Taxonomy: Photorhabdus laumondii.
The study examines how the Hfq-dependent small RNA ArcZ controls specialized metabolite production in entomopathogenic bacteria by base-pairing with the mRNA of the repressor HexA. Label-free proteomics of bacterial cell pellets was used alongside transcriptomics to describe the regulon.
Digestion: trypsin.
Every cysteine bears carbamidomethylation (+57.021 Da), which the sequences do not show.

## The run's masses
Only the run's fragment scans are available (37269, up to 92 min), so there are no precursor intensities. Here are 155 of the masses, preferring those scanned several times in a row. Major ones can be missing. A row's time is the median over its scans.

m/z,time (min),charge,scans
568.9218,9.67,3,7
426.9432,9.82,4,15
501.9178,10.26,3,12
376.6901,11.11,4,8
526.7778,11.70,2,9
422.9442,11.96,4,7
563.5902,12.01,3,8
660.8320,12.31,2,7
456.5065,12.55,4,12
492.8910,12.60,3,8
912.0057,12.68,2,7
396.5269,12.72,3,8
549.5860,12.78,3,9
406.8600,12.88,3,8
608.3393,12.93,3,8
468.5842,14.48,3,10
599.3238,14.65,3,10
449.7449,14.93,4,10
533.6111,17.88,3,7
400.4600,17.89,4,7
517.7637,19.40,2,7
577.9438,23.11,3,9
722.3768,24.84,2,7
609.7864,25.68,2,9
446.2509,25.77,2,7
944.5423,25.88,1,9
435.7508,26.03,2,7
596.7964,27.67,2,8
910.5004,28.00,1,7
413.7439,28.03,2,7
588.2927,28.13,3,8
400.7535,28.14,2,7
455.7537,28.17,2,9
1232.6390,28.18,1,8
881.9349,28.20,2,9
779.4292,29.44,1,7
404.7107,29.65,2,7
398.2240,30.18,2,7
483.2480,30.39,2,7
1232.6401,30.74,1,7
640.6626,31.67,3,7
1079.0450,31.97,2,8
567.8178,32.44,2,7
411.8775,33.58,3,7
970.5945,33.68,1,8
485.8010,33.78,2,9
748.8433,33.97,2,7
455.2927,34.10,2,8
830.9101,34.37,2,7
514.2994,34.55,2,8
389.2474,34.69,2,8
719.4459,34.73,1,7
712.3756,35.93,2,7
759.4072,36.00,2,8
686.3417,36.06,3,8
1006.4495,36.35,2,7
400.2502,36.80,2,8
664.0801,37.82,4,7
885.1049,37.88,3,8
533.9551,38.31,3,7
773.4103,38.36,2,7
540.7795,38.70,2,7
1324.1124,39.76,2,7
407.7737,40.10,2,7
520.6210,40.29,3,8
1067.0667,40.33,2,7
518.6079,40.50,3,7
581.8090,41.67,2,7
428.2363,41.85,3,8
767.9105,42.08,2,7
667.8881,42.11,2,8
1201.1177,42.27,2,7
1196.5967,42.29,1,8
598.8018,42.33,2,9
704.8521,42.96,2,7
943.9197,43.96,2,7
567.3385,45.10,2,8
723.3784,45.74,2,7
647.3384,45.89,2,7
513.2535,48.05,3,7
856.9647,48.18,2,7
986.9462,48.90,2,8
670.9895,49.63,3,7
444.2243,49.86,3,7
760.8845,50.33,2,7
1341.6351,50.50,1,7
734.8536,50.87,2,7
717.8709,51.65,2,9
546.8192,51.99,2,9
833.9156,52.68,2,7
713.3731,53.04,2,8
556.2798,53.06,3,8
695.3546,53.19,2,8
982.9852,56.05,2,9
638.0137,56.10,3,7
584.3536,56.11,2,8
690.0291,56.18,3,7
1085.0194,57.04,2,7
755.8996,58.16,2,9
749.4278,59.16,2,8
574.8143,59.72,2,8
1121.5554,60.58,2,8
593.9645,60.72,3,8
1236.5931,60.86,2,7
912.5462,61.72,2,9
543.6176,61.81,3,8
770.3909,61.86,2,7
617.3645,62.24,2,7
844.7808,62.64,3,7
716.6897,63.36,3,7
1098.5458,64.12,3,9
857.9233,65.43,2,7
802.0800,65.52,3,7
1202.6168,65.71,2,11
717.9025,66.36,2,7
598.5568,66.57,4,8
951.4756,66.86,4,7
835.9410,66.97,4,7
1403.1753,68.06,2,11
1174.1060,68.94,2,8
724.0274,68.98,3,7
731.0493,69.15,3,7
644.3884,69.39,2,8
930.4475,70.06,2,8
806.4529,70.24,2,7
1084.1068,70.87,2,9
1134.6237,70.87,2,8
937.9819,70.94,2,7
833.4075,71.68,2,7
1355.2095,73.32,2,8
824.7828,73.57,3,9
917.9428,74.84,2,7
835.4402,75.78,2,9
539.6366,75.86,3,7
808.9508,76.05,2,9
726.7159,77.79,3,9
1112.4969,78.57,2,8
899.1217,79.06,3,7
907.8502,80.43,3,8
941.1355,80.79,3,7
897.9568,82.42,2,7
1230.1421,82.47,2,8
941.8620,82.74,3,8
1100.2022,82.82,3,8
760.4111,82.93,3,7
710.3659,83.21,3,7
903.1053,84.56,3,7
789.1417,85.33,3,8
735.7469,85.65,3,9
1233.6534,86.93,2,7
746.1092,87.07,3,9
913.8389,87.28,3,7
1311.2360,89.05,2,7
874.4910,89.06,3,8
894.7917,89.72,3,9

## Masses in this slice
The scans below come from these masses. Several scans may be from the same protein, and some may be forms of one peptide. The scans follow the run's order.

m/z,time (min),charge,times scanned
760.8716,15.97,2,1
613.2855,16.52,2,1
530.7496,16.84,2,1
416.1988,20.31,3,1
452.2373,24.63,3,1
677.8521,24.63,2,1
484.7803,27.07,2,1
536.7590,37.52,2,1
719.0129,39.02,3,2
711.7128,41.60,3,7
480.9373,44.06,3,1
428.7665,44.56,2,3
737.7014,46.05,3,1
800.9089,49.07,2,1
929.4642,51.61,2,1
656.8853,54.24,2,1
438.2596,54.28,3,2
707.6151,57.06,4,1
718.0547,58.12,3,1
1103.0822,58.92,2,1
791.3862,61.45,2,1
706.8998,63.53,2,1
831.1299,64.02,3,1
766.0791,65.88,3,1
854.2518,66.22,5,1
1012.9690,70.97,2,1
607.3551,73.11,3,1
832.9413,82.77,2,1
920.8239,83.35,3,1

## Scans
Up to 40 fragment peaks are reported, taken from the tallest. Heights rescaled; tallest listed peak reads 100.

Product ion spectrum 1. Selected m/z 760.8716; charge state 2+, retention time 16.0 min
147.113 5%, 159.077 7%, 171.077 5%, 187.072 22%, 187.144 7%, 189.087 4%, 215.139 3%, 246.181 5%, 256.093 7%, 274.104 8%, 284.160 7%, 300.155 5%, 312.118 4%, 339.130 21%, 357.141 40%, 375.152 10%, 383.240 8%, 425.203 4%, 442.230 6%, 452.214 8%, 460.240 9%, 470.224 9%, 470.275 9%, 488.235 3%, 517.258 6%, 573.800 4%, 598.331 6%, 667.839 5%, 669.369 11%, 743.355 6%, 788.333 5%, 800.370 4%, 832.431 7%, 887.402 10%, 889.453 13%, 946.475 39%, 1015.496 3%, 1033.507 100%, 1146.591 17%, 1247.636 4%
Peak assignments: 470.275: y4-H2O; 517.258: b5
Possible identities: {"IMGTNNTAETEIAR": "tentative"}
Source protein: Photorhabdus luminescens subsp. laumondii TTO1 complete genome segment 12/17 (plu3457, Q7N1L4), if the peptide is right

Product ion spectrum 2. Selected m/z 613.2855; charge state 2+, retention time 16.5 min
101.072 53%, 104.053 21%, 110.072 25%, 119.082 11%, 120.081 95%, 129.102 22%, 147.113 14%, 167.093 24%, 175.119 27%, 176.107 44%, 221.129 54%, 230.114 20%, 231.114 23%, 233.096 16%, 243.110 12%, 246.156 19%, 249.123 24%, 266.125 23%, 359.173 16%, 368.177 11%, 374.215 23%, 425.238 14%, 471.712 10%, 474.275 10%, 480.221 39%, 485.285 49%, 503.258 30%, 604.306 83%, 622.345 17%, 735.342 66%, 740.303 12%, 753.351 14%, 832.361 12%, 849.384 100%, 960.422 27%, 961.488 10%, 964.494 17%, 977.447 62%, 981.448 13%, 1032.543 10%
Peak assignments: 101.072: Imm-Q; 104.053: Imm-M; 120.081: Imm-F; 175.119: y1; 221.129: a2; 230.114: int(TQ); 231.114: b2-H2O; 233.096: int(MT); 243.110: int(QN); 246.156: y2; 249.123: b2; 359.173: b3-H2O; 368.177: y6^2; 374.215: y3; 480.221: y8-H2O^2; 503.258: y4; 604.306: y5; 735.342: y6; 832.361: y7-NH3; 849.384: y7; 960.422: y8-NH3; 977.447: y8
Possible identities: {"FTQNMTEQAR": "firm"}
Source protein: Photorhabdus luminescens subsp. laumondii TTO1 complete genome segment 2/17 (plu0363, Q7N9H3)

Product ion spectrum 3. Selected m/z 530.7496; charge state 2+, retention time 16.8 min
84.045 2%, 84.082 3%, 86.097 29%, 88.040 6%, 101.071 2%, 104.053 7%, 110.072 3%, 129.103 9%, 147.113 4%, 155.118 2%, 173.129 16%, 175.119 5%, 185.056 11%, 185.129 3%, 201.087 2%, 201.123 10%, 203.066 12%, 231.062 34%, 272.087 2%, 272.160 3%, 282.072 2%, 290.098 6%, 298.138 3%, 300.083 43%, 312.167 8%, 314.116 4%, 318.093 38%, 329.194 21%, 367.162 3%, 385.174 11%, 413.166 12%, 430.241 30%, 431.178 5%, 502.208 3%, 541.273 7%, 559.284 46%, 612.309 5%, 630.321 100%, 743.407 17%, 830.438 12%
Peak assignments: 84.045: Imm-E-H2O; 86.097: Imm-L/I; 88.040: a1; 173.129: int(SL-CO); 175.119: y1; 185.129: int(LA); 201.087: int(AE); 201.123: int(SL); 203.066: a2; 231.062: b2; 272.160: int(SLA); 290.098: a3; 300.083: b3-H2O; 312.167: y3-NH3; 318.093: b3; 329.194: y3; 385.174: int(ETPG); 413.166: b4-H2O; 430.241: y4; 431.178: b4; 541.273: y5-H2O; 559.284: y5; 612.309: y6-H2O; 630.321: y6; 743.407: y7; 830.438: y8
Possible identities: {"DDSLAETPGR": "firm"}
Source protein: GTP cyclohydrolase 1 (folE, Q7N6K7)

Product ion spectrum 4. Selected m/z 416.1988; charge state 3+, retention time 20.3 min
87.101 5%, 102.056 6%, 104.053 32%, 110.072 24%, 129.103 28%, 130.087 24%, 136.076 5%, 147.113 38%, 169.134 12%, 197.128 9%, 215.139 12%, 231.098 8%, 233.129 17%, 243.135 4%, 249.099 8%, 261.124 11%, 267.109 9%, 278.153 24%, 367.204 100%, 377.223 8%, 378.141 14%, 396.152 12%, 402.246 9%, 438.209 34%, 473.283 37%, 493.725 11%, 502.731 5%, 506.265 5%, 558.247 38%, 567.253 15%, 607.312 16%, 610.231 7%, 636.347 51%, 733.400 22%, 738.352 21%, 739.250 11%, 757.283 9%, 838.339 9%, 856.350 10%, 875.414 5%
Peak assignments: 102.056: Imm-E; 104.053: Imm-M; 110.072: Imm-H; 129.103: y1-H2O; 130.087: y1-NH3; 147.113: y1; 215.139: a2; 231.098: int(TE); 243.135: b2; 249.099: int(EH-H2O); 261.124: y2-NH3; 267.109: int(EH); 278.153: y2; 377.223: y3; 378.141: int(EEH-H2O); 396.152: int(EEH); 438.209: y7^2; 493.725: y8-H2O^2; 502.731: y8^2; 506.265: y4; 558.247: y9-H2O^2; 567.253: y9^2; 607.312: y5; 738.352: y6; 875.414: y7
Possible identities: {"IEEHMTEVMK": "firm"}
Source protein: GTP cyclohydrolase 1 (folE, Q7N6K7)

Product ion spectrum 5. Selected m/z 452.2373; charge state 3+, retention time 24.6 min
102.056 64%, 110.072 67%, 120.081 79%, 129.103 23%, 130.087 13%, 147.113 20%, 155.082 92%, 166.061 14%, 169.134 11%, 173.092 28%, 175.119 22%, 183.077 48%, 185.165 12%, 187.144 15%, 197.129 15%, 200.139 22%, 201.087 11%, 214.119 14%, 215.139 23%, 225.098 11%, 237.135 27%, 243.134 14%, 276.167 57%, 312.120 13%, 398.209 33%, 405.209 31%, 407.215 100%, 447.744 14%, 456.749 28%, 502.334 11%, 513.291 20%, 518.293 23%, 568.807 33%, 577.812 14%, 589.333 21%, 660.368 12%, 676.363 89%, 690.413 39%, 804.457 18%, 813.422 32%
Peak assignments: 102.056: a1; 110.072: Imm-H; 173.092: a2; 175.119: y1; 183.077: b2-H2O; 201.087: b2; 215.139: int(EL-CO); 225.098: int(HS); 237.135: int(VH); 243.134: int(EL); 276.167: y2; 312.120: b3-H2O; 398.209: y7-H2O^2; 405.209: y3; 407.215: y7^2; 447.744: y8-H2O^2; 456.749: y8^2; 513.291: y9^2; 518.293: y4; 568.807: y10-H2O^2; 577.812: y10^2; 589.333: y5; 676.363: y6; 813.422: y7
Possible identities: {"EAELVHSALETR": "firm"}
Source protein: GTP cyclohydrolase 1 (folE, Q7N6K7)

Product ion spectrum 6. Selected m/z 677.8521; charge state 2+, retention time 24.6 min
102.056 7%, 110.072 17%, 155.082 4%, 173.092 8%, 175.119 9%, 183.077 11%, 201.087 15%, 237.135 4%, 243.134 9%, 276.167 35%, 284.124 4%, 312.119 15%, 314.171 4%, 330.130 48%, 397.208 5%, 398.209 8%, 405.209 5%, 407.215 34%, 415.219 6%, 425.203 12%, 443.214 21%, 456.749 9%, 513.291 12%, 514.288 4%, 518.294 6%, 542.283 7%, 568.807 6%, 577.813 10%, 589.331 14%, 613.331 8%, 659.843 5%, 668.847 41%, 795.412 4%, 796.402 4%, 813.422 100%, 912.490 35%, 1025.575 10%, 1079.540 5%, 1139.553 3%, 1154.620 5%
The same neutral mass as scan 5, in a different charge state and at about the same time. The peaks in common include that scan's y3, y4, y5, y7, y7^2, y8^2, y9^2 and y10^2.
Peak assignments: 102.056: a1; 110.072: Imm-H; 173.092: a2; 175.119: y1; 183.077: b2-H2O; 201.087: b2; 237.135: int(VH); 243.134: int(EL); 276.167: y2; 312.119: b3-H2O; 314.171: int(AEL); 330.130: b3; 398.209: y7-H2O^2; 405.209: y3; 407.215: y7^2; 415.219: a4; 425.203: b4-H2O; 443.214: b4; 456.749: y8^2; 513.291: y9^2; 514.288: a5; 518.294: y4; 542.283: b5; 568.807: y10-H2O^2; 577.813: y10^2; 589.331: y5; 613.331: y11^2; 668.847: prec-H2O^2; 795.412: y7-H2O; 796.402: y7-NH3; 813.422: y7; 912.490: y8; 1025.575: y9; 1079.540: b10; 1154.620: y10
Possible identities: {"EAELVHSALETR": "firm"}
Source protein: GTP cyclohydrolase 1 (folE, Q7N6K7)

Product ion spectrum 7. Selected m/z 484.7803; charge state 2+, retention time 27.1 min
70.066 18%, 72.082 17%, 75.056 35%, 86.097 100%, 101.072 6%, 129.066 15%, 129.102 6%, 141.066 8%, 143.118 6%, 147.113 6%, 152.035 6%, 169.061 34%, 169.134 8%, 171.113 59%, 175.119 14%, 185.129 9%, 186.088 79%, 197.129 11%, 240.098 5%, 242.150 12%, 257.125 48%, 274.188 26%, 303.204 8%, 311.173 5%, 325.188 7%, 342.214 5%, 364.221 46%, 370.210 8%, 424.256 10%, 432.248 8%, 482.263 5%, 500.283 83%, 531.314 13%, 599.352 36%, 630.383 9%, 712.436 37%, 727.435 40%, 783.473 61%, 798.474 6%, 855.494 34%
Peak assignments: 70.066: Imm-P; 72.082: Imm-V; 86.097: Imm-L/I; 101.072: Imm-Q; 169.061: b2-NH3; 169.134: int(VP-CO); 175.119: y1; 185.129: int(AL); 186.088: b2; 197.129: int(VP); 240.098: b3-NH3; 257.125: b3; 274.188: y2; 342.214: a4; 370.210: b4; 500.283: y4; 599.352: y5; 712.436: y6; 783.473: y7
Possible identities: {"GQALVPEVR": "firm"}
Source protein: GTP cyclohydrolase 1 (folE, Q7N6K7)
Probable second peptide in the scan: IGAPVVEGVK, 2+, precursor 484.79. Ions: 147.113: y1; 171.113: b2; 242.150: b3; 303.204: y3; 432.248: y4; 531.314: y5; 630.383: y6; 727.435: y7; 798.474: y8; 855.494: y9

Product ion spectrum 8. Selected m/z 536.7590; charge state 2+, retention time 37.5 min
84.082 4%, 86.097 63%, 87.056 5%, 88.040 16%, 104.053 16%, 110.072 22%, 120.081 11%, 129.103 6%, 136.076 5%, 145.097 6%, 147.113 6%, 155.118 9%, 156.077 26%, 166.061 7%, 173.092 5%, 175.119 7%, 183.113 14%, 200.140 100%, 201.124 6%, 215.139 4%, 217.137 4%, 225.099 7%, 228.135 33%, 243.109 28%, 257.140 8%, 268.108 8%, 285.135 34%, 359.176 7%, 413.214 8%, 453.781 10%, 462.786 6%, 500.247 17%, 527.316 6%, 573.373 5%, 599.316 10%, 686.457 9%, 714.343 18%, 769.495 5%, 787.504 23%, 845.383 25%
Peak assignments: 86.097: Imm-L/I; 87.056: Imm-N; 88.040: Imm-D; 120.081: Imm-F; 175.119: y1; 183.113: b2-H2O; 201.124: b2; 359.176: y3-NH3
Possible identities: {"ISFSDFSNR": "fair"}
Source protein: Pullulanase-type alpha-1,6-glucosidase (pulA, A0A6L9JLI0), if the peptide is right

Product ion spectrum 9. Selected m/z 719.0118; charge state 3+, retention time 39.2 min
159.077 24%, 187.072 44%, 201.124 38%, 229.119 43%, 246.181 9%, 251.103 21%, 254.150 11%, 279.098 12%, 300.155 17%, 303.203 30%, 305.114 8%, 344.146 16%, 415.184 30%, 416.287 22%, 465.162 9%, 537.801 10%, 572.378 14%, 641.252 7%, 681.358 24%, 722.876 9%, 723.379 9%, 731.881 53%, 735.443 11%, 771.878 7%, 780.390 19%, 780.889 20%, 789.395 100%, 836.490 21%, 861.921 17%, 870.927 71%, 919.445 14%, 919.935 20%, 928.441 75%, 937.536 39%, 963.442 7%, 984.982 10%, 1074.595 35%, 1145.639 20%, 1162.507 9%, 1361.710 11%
Peak assignments: 159.077: a2; 187.072: b2; 201.124: int(DI-CO); 229.119: int(DI); 246.181: y2; 251.103: int(DY-CO); 279.098: int(DY); 300.155: b3; 303.203: y3; 344.146: int(DID); 415.184: b4; 416.287: y4; 537.801: y10^2; 572.378: y6; 681.358: y13^2; 722.876: y14-H2O^2; 723.379: y14-H2O^2 isotope; 731.881: y14^2; 735.443: y7; 780.390: y15-NH3^2; 780.889: y15-NH3^2 isotope; 836.490: y8; 861.921: y16-NH3^2; 937.536: y9; 1074.595: y10; 1145.639: y11; 1361.710: y13
Possible identities: {"ADIDYNTSEAHTTYGVLGVK picked at isotope +1": "good"}
Source protein: Small ribosomal subunit protein uS3 (rpsC, Q7MYF7)

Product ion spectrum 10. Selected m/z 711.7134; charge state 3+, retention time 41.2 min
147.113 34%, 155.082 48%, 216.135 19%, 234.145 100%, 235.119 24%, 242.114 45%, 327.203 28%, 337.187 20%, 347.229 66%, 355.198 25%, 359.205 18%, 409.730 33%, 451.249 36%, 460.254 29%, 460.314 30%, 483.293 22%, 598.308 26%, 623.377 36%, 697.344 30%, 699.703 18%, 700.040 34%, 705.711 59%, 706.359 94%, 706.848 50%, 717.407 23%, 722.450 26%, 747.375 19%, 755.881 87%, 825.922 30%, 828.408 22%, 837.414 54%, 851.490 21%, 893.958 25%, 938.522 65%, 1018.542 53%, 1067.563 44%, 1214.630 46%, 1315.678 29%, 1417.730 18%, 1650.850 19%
Peak assignments: -
Possible identities: unknown

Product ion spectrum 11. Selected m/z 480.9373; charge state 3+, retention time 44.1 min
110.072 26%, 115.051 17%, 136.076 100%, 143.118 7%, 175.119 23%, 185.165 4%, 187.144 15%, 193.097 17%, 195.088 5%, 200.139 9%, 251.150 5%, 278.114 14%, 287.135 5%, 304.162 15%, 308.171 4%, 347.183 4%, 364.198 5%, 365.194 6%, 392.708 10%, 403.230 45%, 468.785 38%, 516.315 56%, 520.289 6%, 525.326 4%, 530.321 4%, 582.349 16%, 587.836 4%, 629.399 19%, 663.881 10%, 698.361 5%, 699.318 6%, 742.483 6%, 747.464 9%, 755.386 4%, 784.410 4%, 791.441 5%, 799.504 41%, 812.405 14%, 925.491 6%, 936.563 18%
Peak assignments: 110.072: Imm-H; 115.051: b2; 136.076: Imm-Y; 175.119: y1; 195.088: int(HG); 251.150: int(IH); 278.114: b3; 287.135: y2-NH3; 304.162: y2; 308.171: int(IHG); 365.194: int(NIH); 403.230: y3; 468.785: y8^2; 516.315: y4; 525.326: y9^2; 582.349: y10^2; 629.399: y5; 663.881: y11^2; 699.318: b7; 742.483: y6; 784.410: a8; 799.504: y7; 812.405: b8; 925.491: b9; 936.563: y8
Possible identities: {"GGYNIHGLILVER": "firm"}
Source protein: GTPase Era (era, A0A6L9JNT1)

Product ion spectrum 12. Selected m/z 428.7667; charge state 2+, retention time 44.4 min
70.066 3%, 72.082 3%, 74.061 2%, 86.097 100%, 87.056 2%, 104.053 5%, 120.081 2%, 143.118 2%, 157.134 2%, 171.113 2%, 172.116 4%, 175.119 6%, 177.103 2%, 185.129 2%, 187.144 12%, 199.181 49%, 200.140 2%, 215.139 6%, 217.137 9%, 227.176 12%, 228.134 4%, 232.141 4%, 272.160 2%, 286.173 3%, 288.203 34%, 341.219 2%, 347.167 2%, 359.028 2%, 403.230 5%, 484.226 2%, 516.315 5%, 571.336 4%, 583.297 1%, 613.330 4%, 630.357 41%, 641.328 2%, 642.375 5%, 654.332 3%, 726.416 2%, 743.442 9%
Peak assignments: 86.097: Imm-L/I; 87.056: Imm-N; 175.119: y1; 199.181: a2; 200.140: int(LN-CO); 227.176: b2; 228.134: int(LN); 288.203: y2; 341.219: b3; 403.230: y3; 516.315: y4; 613.330: y5-NH3; 630.357: y5; 726.416: y6-NH3; 743.442: y6
Possible identities: {"LLNLDLR": "firm"}
Source protein: GTP cyclohydrolase 1 (folE, Q7N6K7)

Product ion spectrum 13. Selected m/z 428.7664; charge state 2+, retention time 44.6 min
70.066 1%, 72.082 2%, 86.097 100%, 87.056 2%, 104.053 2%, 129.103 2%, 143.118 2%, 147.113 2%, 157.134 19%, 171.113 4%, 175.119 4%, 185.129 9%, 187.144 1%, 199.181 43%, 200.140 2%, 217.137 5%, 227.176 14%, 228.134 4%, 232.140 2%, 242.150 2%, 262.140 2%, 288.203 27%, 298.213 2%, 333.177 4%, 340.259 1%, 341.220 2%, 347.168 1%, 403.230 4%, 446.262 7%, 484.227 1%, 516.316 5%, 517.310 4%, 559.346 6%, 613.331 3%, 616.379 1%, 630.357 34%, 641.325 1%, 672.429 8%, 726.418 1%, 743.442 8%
The same precursor as scan 12 and at about the same time. Shared peaks include that scan's b2, b3, y1, y2, y3, y4, y5 and y6.
Peak assignments: 86.097: Imm-L/I; 87.056: Imm-N; 175.119: y1; 199.181: a2; 200.140: int(LN-CO); 227.176: b2; 228.134: int(LN); 288.203: y2; 341.220: b3; 403.230: y3; 516.316: y4; 613.331: y5-NH3; 630.357: y5; 726.418: y6-NH3; 743.442: y6
Possible identities: {"LLNLDLR": "firm"}
Source protein: GTP cyclohydrolase 1 (folE, Q7N6K7)

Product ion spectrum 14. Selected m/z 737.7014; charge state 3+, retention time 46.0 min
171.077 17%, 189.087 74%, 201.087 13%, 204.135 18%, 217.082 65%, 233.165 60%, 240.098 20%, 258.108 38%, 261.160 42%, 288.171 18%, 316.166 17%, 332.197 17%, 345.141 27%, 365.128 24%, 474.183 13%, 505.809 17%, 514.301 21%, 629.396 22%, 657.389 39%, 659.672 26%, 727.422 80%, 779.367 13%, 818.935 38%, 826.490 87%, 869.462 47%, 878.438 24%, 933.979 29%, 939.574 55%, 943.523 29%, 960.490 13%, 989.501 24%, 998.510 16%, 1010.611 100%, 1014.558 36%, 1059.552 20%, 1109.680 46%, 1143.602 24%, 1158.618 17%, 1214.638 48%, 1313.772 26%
Peak assignments: 189.087: a2; 204.135: y2; 217.082: b2; 240.098: int(EQ-H2O); 258.108: int(EQ); 345.141: b3; 365.128: int(CGF); 474.183: b4; 505.809: y10^2; 514.301: y5; 657.389: y13^2; 727.422: y7; 818.935: y15^2; 826.490: y8; 869.462: y16^2; 933.979: y17^2; 939.574: y9; 989.501: y18-NH3^2; 1010.611: y10; 1109.680: y11; 1313.772: y13
Possible identities: {"SEQETYCGFVAIVGRPNVGK": "firm"}
Source protein: GTPase Era (era, A0A6L9JNT1)
Probable second peptide in the scan: FLAEADAQGLQALK, 2+, precursor 737.90. Ions: 261.160: b2; 332.197: b3; 629.396: y6; 943.523: y9; 1014.558: y10; 1143.602: y11; 1214.638: y12

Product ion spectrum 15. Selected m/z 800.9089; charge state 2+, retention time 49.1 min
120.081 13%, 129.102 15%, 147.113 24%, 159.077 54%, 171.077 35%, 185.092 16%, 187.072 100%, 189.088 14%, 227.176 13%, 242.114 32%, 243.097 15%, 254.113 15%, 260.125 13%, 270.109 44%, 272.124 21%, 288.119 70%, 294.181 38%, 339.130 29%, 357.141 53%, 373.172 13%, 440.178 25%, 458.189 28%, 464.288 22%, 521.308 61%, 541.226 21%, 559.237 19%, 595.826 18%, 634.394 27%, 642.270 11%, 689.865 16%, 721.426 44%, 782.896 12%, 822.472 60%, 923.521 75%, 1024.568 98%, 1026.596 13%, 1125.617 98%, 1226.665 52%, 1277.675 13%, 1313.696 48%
Peak assignments: 120.081: Imm-F; 129.102: y1-H2O; 147.113: y1; 159.077: a2; 171.077: int(TS-H2O); 187.072: b2; 189.088: int(TS); 260.125: a3; 270.109: b3-H2O; 288.119: b3; 294.181: y2; 357.141: b4-H2O; 458.189: b5-H2O; 464.288: y4; 521.308: y5; 559.237: b6-H2O; 634.394: y6; 721.426: y7; 822.472: y8; 923.521: y9; 1024.568: y10; 1125.617: y11; 1226.665: y12; 1313.696: y13
Possible identities: {"DATSTTTTTSLGGLFK": "firm"}
Source protein: GTP cyclohydrolase 1 (folE, Q7N6K7)

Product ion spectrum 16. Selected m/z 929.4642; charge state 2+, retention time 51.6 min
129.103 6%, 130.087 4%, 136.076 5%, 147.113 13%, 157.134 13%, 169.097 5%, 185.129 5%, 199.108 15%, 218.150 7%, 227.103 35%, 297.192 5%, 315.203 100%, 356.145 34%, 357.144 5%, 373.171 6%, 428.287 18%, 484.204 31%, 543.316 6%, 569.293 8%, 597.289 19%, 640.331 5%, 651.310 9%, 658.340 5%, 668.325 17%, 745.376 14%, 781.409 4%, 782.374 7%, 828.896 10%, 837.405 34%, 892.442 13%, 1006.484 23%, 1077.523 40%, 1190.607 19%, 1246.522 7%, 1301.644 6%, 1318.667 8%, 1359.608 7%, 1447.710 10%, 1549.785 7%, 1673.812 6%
Peak assignments: -
Possible identities: unknown

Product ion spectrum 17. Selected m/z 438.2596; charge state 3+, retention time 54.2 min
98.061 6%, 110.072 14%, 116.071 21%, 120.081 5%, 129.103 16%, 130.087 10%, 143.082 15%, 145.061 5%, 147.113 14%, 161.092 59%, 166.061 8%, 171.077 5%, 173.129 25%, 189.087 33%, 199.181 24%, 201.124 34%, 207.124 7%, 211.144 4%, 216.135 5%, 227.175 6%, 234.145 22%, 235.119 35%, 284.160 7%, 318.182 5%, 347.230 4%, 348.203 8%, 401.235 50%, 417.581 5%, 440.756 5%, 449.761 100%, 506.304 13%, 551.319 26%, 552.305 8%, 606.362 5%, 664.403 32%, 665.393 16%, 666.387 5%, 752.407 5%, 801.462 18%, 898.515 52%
Peak assignments: 110.072: Imm-H; 120.081: Imm-F; 129.103: y1-H2O; 130.087: y1-NH3; 147.113: y1; 161.092: a2; 171.077: b2-H2O; 173.129: int(SL-CO); 189.087: b2; 199.181: int(LL-CO); 201.124: int(SL); 207.124: int(PH-CO); 211.144: int(LP); 216.135: y2-H2O; 227.175: int(LL); 234.145: y2; 235.119: int(PH); 284.160: b3-H2O; 318.182: int(IGF); 347.230: y3; 348.203: int(LPH); 401.235: y7^2; 440.756: y8-H2O^2; 449.761: y8^2; 506.304: y9^2; 551.319: y5; 606.362: y11^2; 664.403: y6; 801.462: y7; 898.515: y8
Possible identities: {"TSLLPHIGFLSK": "firm"}
Source protein: GTPase Era (era, A0A6L9JNT1)

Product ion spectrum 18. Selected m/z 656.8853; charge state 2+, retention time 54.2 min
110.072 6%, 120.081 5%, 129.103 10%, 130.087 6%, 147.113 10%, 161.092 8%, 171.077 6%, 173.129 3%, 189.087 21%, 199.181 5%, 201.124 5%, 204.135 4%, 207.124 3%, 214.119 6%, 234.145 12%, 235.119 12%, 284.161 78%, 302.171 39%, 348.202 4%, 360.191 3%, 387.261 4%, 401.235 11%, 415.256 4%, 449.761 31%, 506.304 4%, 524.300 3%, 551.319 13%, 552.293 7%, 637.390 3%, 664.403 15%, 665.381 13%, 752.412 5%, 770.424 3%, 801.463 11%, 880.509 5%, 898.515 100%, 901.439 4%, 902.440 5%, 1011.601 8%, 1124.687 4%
The same neutral mass as scan 17, in a different charge state and at about the same time. Shared peaks include that scan's y2, y5, y6, y7, y7^2, y8, y8^2 and y9^2.
Peak assignments: 110.072: Imm-H; 120.081: Imm-F; 129.103: y1-H2O; 130.087: y1-NH3; 147.113: y1; 161.092: a2; 171.077: b2-H2O; 173.129: int(SL-CO); 189.087: b2; 201.124: int(SL); 207.124: int(PH-CO); 234.145: y2; 235.119: int(PH); 284.161: b3-H2O; 302.171: b3; 348.202: int(LPH); 387.261: a4; 401.235: y7^2; 415.256: b4; 449.761: y8^2; 506.304: y9^2; 551.319: y5; 552.293: int(PHIGF); 664.403: y6; 665.381: int(PHIGFL); 801.463: y7; 880.509: y8-H2O; 898.515: y8; 1011.601: y9; 1124.687: y10
Possible identities: {"TSLLPHIGFLSK": "firm"}
Source protein: GTPase Era (era, A0A6L9JNT1)

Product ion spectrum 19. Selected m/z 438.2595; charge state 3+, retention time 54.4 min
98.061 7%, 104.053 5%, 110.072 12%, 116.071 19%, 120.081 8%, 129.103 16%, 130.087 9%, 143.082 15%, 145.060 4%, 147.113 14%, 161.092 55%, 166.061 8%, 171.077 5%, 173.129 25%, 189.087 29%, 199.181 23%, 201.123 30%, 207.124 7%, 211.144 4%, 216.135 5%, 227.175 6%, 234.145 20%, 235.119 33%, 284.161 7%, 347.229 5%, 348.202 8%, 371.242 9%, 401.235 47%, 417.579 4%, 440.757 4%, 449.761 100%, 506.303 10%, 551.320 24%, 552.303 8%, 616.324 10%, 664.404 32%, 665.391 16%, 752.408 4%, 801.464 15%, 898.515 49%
Same precursor as scan 17 and at about the same time. Recurring here: scan 17's y3, y5, y6, y7, y7^2, y8, y8^2 and y9^2.
Peak assignments: 110.072: Imm-H; 120.081: Imm-F; 129.103: y1-H2O; 130.087: y1-NH3; 147.113: y1; 161.092: a2; 171.077: b2-H2O; 173.129: int(SL-CO); 189.087: b2; 199.181: int(LL-CO); 201.123: int(SL); 207.124: int(PH-CO); 211.144: int(LP); 216.135: y2-H2O; 227.175: int(LL); 234.145: y2; 235.119: int(PH); 284.161: b3-H2O; 347.229: y3; 348.202: int(LPH); 401.235: y7^2; 440.757: y8-H2O^2; 449.761: y8^2; 506.303: y9^2; 551.320: y5; 664.404: y6; 801.464: y7; 898.515: y8
Possible identities: {"TSLLPHIGFLSK": "firm"}
Source protein: GTPase Era (era, A0A6L9JNT1)

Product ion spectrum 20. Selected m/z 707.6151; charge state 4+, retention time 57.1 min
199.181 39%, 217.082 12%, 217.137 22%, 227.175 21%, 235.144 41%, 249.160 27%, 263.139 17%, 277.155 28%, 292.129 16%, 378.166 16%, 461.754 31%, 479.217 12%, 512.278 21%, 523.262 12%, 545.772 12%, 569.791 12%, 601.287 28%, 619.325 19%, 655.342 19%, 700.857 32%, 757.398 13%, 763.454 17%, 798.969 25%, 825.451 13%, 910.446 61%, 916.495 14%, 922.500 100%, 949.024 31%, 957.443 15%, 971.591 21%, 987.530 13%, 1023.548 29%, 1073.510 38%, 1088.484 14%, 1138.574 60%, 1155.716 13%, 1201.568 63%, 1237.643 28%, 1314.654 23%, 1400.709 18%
Peak assignments: 199.181: int(II-CO); 217.082: int(DT); 217.137: a2; 227.175: int(II); 235.144: int(YV-CO); 249.160: int(IY-CO); 263.139: int(YV); 277.155: int(IY); 292.129: int(YQ); 378.166: int(YVD); 461.754: y8^2; 479.217: int(YVDT); 512.278: y9^2; 569.791: y10^2; 601.287: b11^2; 619.325: y11^2; 655.342: y5; 700.857: y12^2; 757.398: y13^2; 825.451: y7; 910.446: b9; 922.500: y8; 1023.548: y9; 1073.510: b10; 1138.574: y10; 1201.568: b11; 1237.643: y11; 1314.654: b12; 1400.709: y12
Possible identities: {"IMGIHTEGAYQIIYVDTPGLHIEEK": "good"}
Source protein: GTPase Era (era, A0A6L9JNT1)

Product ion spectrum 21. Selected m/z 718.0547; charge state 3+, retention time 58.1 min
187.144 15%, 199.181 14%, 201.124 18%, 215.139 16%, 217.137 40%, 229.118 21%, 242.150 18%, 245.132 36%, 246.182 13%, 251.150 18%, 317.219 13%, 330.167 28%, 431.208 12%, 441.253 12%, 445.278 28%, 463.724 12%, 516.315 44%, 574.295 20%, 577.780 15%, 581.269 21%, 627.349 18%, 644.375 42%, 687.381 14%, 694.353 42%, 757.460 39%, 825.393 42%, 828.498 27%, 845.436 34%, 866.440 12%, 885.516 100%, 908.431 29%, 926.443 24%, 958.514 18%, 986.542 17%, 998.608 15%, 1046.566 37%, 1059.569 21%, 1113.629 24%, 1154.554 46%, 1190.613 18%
Peak assignments: 187.144: int(TL-CO); 201.124: int(LD-CO); 215.139: int(TL); 217.137: int(LM-CO); 229.118: int(LD); 242.150: int(LQ); 245.132: int(LM); 246.182: y2; 251.150: b2; 317.219: y3; 330.167: int(SEL); 445.278: y5; 463.724: b8^2; 516.315: y6; 577.780: b10^2; 581.269: b5; 627.349: y7-NH3; 644.375: y7; 694.353: b6; 757.460: y8; 825.393: b7; 828.498: y9; 845.436: b16-H2O^2; 885.516: y10; 908.431: b8-H2O; 926.443: b8; 998.608: y11; 1113.629: y12; 1154.554: b10
Possible identities: {"LHNSELMTLDLGALQAGAAVK": "firm"}
Source protein: Photorhabdus luminescens subsp. laumondii TTO1 complete genome segment 2/17 (plu0363, Q7N9H3)

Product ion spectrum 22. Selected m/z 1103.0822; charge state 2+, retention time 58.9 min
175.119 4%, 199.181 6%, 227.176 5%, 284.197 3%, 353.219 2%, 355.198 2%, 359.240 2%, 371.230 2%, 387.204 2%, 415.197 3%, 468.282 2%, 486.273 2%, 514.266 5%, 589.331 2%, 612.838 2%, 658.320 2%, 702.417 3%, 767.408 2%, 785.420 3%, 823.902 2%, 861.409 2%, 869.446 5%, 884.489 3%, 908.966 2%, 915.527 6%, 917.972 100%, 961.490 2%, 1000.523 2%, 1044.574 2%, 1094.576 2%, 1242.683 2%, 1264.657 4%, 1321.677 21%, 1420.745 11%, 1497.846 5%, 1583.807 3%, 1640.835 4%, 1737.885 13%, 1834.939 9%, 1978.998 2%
Peak assignments: 175.119: y1; 199.181: a2; 227.176: b2; 284.197: b3; 353.219: b4-H2O; 355.198: int(IGSP); 359.240: y3; 371.230: b4; 415.197: int(PPGY); 468.282: b5; 514.266: int(PPGYV); 589.331: y5; 702.417: y6; 767.408: b8-H2O; 785.420: b8; 869.446: y17^2; 884.489: b9; 908.966: y18-H2O^2; 915.527: y9; 917.972: y18^2; 961.490: y19^2; 1044.574: y10; 1094.576: prec-NH3^2; 1264.657: y12; 1321.677: y13; 1420.745: y14; 1583.807: y15; 1640.835: y16; 1737.885: y17; 1834.939: y18; 1978.998: y20
Possible identities: {"LIGSPPGYVGYGEGGVLTEAIR": "firm"}
Source protein: Photorhabdus luminescens subsp. laumondii TTO1 complete genome segment 2/17 (plu0363, Q7N9H3)

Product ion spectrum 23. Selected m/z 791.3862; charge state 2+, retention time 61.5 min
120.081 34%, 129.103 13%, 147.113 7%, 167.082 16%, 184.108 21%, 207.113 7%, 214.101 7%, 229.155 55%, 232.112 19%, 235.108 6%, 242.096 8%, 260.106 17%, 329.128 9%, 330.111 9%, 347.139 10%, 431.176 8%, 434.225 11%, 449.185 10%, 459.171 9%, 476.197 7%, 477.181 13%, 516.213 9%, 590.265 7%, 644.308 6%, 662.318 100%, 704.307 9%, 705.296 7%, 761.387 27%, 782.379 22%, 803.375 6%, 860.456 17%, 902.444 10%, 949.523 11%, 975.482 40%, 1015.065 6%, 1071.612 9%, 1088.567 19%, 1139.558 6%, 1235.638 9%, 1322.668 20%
Peak assignments: 120.081: Imm-F; 129.103: y1-H2O; 147.113: y1; 207.113: int(SF-CO); 232.112: a2; 235.108: int(SF); 242.096: b2-H2O; 260.106: b2; 329.128: b3-H2O; 330.111: b3-NH3; 347.139: b3; 434.225: y4; 476.197: b4-H2O; 477.181: b4-NH3; 516.213: int(PMSAE); 590.265: b5-NH3; 644.308: y6-H2O; 662.318: y6; 704.307: b6-H2O; 705.296: b6-NH3; 761.387: y7; 782.379: prec-H2O^2; 803.375: b7-H2O; 860.456: y8; 902.444: b8-H2O; 975.482: y9; 1088.567: y10; 1235.638: y11; 1322.668: y12
Possible identities: {"QMSFLDVVPMSAEK": "firm"}
Source protein: GTPase Era (era, A0A6L9JNT1)

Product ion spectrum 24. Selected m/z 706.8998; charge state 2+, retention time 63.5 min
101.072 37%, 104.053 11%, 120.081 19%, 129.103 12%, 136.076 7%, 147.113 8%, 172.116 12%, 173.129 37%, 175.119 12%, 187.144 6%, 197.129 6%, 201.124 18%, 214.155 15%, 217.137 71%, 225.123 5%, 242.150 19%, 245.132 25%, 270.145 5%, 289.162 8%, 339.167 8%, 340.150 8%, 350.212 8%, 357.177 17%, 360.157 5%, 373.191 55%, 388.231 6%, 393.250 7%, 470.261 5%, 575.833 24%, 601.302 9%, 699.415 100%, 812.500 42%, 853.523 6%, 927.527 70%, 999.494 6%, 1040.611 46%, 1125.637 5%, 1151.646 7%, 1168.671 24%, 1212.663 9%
Peak assignments: 101.072: Imm-Q; 104.053: Imm-M; 175.119: y1; 214.155: int(IQ-CO); 217.137: a2; 242.150: int(IQ); 245.132: b2; 289.162: y2; 350.212: y6^2; 357.177: int(QID); 373.191: b3; 388.231: y3; 470.261: int(IQID); 575.833: y10-H2O^2; 601.302: b5; 699.415: y6; 812.500: y7; 927.527: y8; 1040.611: y9; 1151.646: y10-NH3; 1168.671: y10
Possible identities: {"MIQIDLPTLVNR": "firm"}
Source protein: Photorhabdus luminescens subsp. laumondii TTO1 complete genome segment 2/17 (plu0363, Q7N9H3)

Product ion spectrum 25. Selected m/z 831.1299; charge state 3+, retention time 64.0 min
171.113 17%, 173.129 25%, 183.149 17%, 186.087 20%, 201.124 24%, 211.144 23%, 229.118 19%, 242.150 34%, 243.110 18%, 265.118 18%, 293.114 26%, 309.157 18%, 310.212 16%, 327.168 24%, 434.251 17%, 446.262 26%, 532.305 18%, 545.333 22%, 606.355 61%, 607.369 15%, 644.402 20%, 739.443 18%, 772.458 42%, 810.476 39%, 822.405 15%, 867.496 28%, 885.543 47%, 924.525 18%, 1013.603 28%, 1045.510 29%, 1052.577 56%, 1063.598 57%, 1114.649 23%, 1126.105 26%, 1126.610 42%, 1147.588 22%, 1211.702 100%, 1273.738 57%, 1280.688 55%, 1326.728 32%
Peak assignments: 183.149: a2; 186.087: int(GQ); 201.124: y2-NH3; 211.144: b2; 229.118: int(LD); 242.150: int(QL); 243.110: int(GGQ); 309.157: int(PTQ-H2O); 310.212: int(PLV); 327.168: int(PTQ); 446.262: y4; 545.333: y5; 606.355: y11^2; 644.402: y6; 739.443: b8; 772.458: y7; 810.476: b9; 867.496: b10; 885.543: y8; 924.525: b11; 1013.603: y9; 1052.577: b12; 1114.649: y10; 1211.702: y11; 1280.688: b14; 1326.728: y12
Possible identities: {"IPLVTTGGAGGQLDPTQIQVVDLAK": "firm"}
Source protein: tRNA threonylcarbamoyladenosine dehydratase (tcdA, A0A6L9JNL6)

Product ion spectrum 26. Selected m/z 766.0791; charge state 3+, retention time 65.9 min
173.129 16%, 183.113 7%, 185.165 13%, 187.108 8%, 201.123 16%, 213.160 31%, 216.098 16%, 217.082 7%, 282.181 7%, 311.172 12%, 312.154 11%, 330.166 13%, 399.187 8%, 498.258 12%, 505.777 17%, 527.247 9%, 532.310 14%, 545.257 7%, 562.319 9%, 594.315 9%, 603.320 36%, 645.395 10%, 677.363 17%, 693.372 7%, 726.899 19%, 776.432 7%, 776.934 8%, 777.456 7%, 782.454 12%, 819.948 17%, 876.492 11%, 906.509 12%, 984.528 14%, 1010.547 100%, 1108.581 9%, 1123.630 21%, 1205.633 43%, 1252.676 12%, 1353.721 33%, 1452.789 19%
Peak assignments: 173.129: a2; 183.113: b2-H2O; 187.108: int(SV); 201.123: b2; 216.098: int(SQ); 217.082: int(SE); 311.172: b3-H2O; 312.154: b3-NH3; 330.166: int(SEL); 399.187: b4-NH3; 505.777: y9^2; 527.247: b5-H2O; 532.310: y5; 545.257: b5; 562.319: y10^2; 645.395: y6; 677.363: y12^2; 726.899: y13^2; 776.432: y14^2; 776.934: y14^2 isotope; 782.454: y7; 819.948: y15^2; 876.492: y16^2; 984.528: y18^2; 1010.547: y9; 1123.630: y10; 1252.676: y11; 1353.721: y12; 1452.789: y13
Possible identities: {"LSQSELSVVTELPMHLGQSIK": "firm"}
Source protein: Photorhabdus luminescens subsp. laumondii TTO1 complete genome segment 2/17 (plu0363, Q7N9H3)

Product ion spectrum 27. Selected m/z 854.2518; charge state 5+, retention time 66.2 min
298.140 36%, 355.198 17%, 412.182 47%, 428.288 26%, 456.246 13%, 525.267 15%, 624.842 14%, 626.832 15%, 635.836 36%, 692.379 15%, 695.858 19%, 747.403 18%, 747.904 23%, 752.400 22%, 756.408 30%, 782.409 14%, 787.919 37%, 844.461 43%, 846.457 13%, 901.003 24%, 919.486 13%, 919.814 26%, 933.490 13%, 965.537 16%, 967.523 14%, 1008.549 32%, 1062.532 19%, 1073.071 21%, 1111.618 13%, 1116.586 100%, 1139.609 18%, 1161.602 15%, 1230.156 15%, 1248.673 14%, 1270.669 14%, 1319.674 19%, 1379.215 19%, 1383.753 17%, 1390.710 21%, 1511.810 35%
Peak assignments: 298.140: int(PAE); 355.198: b4-H2O; 412.182: int(PAEN); 428.288: y4; 456.246: b5-H2O; 525.267: int(PAENI); 626.832: b13-H2O^2; 635.836: b13^2; 692.379: b14^2; 695.858: y14^2; 747.403: b15-H2O^2; 747.904: b15-H2O^2 isotope; 752.400: y15^2; 756.408: b15^2; 787.919: y16^2; 844.461: y17^2; 846.457: y8; 901.003: y18^2; 919.486: y27^3; 919.814: y27^3 isotope; 933.490: y9; 1008.549: y20^2; 1062.532: y10; 1073.071: y21^2; 1116.586: y22^2; 1161.602: y11; 1230.156: y24^2; 1270.669: b13; 1319.674: y13; 1383.753: b14; 1390.710: y14; 1511.810: b15
Possible identities: {"TGTLTAGKPQVTDIQPAENISESQLLALASAVESGSHHPLAK": "good"}

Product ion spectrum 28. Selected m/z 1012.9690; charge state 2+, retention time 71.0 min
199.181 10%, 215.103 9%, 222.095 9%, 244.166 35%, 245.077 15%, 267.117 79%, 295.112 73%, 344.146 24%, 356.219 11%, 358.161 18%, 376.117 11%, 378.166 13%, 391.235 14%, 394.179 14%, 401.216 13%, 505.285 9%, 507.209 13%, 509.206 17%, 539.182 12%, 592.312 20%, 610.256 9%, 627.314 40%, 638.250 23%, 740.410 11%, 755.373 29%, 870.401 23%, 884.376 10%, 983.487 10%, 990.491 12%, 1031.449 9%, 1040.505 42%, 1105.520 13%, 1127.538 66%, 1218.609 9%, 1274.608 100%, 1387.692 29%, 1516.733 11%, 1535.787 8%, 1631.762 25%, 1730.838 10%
Peak assignments: 215.103: int(VD); 244.166: y2; 245.077: int(DE); 267.117: a2; 295.112: b2; 344.146: int(VDE); 358.161: int(DEI); 378.166: int(YVD); 391.235: y3; 394.179: b3; 507.209: int(YVDE); 509.206: b4; 592.312: y5; 610.256: a5; 638.250: b5; 755.373: y6; 870.401: y7; 983.487: y8; 1040.505: y9; 1127.538: y10; 1274.608: y11; 1387.692: y12; 1516.733: y13; 1631.762: y14; 1730.838: y15
Possible identities: {"MYVDEIFSGLDYSNFPK": "firm"}
Source protein: GTP cyclohydrolase 1 (folE, Q7N6K7)

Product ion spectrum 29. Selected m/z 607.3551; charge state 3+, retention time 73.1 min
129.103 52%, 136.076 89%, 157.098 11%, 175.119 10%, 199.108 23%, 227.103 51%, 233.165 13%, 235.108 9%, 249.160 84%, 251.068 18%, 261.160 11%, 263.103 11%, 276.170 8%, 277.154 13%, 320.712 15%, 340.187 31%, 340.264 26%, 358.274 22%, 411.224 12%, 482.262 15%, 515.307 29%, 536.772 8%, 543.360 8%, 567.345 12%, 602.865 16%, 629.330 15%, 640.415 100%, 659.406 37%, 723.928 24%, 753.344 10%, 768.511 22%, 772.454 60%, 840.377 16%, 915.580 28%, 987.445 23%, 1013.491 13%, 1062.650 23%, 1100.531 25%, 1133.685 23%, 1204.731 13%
Peak assignments: 136.076: Imm-Y; 175.119: y1; 199.108: int(PE-CO); 227.103: int(PE); 249.160: a2; 276.170: int(FK); 277.154: b2; 320.712: y6^2; 340.187: int(PEL); 411.224: int(PELA); 482.262: int(PELAA); 515.307: y14^3; 543.360: y5; 567.345: y10^2; 602.865: y11^2; 629.330: int(PELAAF); 640.415: y6; 659.406: y12^2; 723.928: y13^2; 768.511: y7; 772.454: y14^2; 915.580: y8; 1062.650: y9; 1133.685: y10; 1204.731: y11
Possible identities: {"LYPELAAFFKPALLAR": "firm"}
Source protein: Photorhabdus luminescens subsp. laumondii TTO1 complete genome segment 2/17 (plu0363, Q7N9H3)

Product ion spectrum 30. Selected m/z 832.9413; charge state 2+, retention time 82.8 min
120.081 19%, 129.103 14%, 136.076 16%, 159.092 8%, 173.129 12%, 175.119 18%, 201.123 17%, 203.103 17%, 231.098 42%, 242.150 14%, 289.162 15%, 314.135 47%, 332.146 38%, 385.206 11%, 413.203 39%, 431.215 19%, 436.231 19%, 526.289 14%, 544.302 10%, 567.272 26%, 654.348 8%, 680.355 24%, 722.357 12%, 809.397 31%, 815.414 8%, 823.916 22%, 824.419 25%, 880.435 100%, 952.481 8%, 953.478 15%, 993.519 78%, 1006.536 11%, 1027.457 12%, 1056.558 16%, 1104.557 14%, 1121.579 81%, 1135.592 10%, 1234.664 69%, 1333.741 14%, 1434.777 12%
Peak assignments: 120.081: Imm-F; 173.129: int(TV-CO); 175.119: y1; 201.123: int(TV); 203.103: a2; 231.098: b2; 242.150: int(LQ); 289.162: y3; 314.135: b3-H2O; 332.146: b3; 413.203: b4-H2O; 431.215: b4; 436.231: y4; 526.289: b5-H2O; 544.302: b5; 567.272: y5; 654.348: b6-H2O; 680.355: y6; 809.397: y7; 824.419: prec-NH3^2; 880.435: y8; 993.519: y9; 1104.557: y10-NH3; 1121.579: y10; 1234.664: y11; 1333.741: y12; 1434.777: y13
Possible identities: {"TETVLQIAELMFGGR": "firm"}
Source protein: Photorhabdus luminescens subsp. laumondii TTO1 complete genome segment 2/17 (plu0363, Q7N9H3)

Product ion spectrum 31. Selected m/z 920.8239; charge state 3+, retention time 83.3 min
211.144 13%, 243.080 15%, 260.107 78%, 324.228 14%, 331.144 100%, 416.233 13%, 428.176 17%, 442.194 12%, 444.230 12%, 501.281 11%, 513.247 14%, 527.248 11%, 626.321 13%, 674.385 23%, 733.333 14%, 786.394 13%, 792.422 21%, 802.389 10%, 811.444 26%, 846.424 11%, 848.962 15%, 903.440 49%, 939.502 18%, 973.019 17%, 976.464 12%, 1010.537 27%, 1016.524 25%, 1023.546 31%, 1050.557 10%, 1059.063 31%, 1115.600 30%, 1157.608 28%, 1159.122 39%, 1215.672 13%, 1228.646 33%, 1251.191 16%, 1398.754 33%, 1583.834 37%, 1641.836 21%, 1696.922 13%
Peak assignments: 243.080: b2-NH3; 260.107: b2; 331.144: b3; 416.233: a4; 444.230: b4; 513.247: b5-H2O; 674.385: y6; 792.422: y15^2; 811.444: y7; 848.962: y16^2; 939.502: y8; 973.019: y18^2; 1010.537: y9; 1023.546: y19^2; 1050.557: y20-NH3^2; 1059.063: y20^2; 1115.600: y21^2; 1157.608: y10; 1159.122: y22^2; 1215.672: y23^2; 1228.646: y11; 1251.191: y24^2; 1398.754: y13; 1583.834: y15; 1696.922: y16
Possible identities: {"MQAISLATTFLGQGLAFAQHGSELLR": "firm"}
Source protein: Pullulanase-type alpha-1,6-glucosidase (pulA, A0A6L9JLI0)

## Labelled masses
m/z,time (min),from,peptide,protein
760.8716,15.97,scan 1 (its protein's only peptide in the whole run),IMGTNNTAETEIAR (uncertain),"Photorhabdus luminescens subsp. laumondii TTO1 complete genome segment 12/17 (Q7N1L4), if the peptide is right (rests on one peptide)"
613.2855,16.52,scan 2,FTQNMTEQAR,Photorhabdus luminescens subsp. laumondii TTO1 complete genome segment 2/17 (Q7N9H3)
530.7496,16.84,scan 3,DDSLAETPGR,folE
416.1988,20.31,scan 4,IEEHMTEVMK,folE
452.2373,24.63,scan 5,EAELVHSALETR,folE
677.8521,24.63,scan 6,EAELVHSALETR,folE
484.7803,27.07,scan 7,GQALVPEVR,folE
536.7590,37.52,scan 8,ISFSDFSNR (uncertain),"pulA, if the peptide is right"
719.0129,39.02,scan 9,ADIDYNTSEAHTTYGVLGVK picked at isotope +1,rpsC
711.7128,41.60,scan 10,no label,-
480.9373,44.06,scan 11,GGYNIHGLILVER,era
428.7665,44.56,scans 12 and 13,LLNLDLR,folE
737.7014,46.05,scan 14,SEQETYCGFVAIVGRPNVGK,era
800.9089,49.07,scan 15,DATSTTTTTSLGGLFK,folE
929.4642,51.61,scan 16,no label,-
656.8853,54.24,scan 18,TSLLPHIGFLSK,era
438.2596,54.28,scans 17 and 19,TSLLPHIGFLSK,era
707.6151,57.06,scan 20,IMGIHTEGAYQIIYVDTPGLHIEEK,era
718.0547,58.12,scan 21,LHNSELMTLDLGALQAGAAVK,Photorhabdus luminescens subsp. laumondii TTO1 complete genome segment 2/17 (Q7N9H3)
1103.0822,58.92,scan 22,LIGSPPGYVGYGEGGVLTEAIR,Photorhabdus luminescens subsp. laumondii TTO1 complete genome segment 2/17 (Q7N9H3)
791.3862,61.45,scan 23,QMSFLDVVPMSAEK,era
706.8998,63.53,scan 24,MIQIDLPTLVNR,Photorhabdus luminescens subsp. laumondii TTO1 complete genome segment 2/17 (Q7N9H3)
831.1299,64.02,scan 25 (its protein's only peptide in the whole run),IPLVTTGGAGGQLDPTQIQVVDLAK,tcdA (rests on one peptide)
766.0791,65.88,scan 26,LSQSELSVVTELPMHLGQSIK,Photorhabdus luminescens subsp. laumondii TTO1 complete genome segment 2/17 (Q7N9H3)
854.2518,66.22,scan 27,TGTLTAGKPQVTDIQPAENISESQLLALASAVESGSHHPLAK,-
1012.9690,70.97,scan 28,MYVDEIFSGLDYSNFPK,folE
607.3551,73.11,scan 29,LYPELAAFFKPALLAR,Photorhabdus luminescens subsp. laumondii TTO1 complete genome segment 2/17 (Q7N9H3)
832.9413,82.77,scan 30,TETVLQIAELMFGGR,Photorhabdus luminescens subsp. laumondii TTO1 complete genome segment 2/17 (Q7N9H3)
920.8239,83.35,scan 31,MQAISLATTFLGQGLAFAQHGSELLR,pulA

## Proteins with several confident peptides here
- Scans 2, 21, 22, 24, 26, 29 and 30: 7 peptides of Photorhabdus luminescens subsp. laumondii TTO1 complete genome segment 2/17 (plu0363, Q7N9H3). These scans cover residues 1-12, 183-192, 251-271, 571-591, 632-646, 666-687 and 759-774 of its 881 residues.
- Scans 3, 4, 5, 6, 7, 12, 13, 15 and 28: 7 peptides of GTP cyclohydrolase 1 (folE, Q7N6K7). These scans cover residues 7-18, 26-34, 38-64, 68-84 and 188-203 of its 219 residues.
- Scans 11, 14, 17, 18, 19, 20 and 23: 5 peptides of GTPase Era (era, A0A6L9JNT1). These scans cover residues 2-21, 47-71, 133-158 and 227-239 of its 302 residues.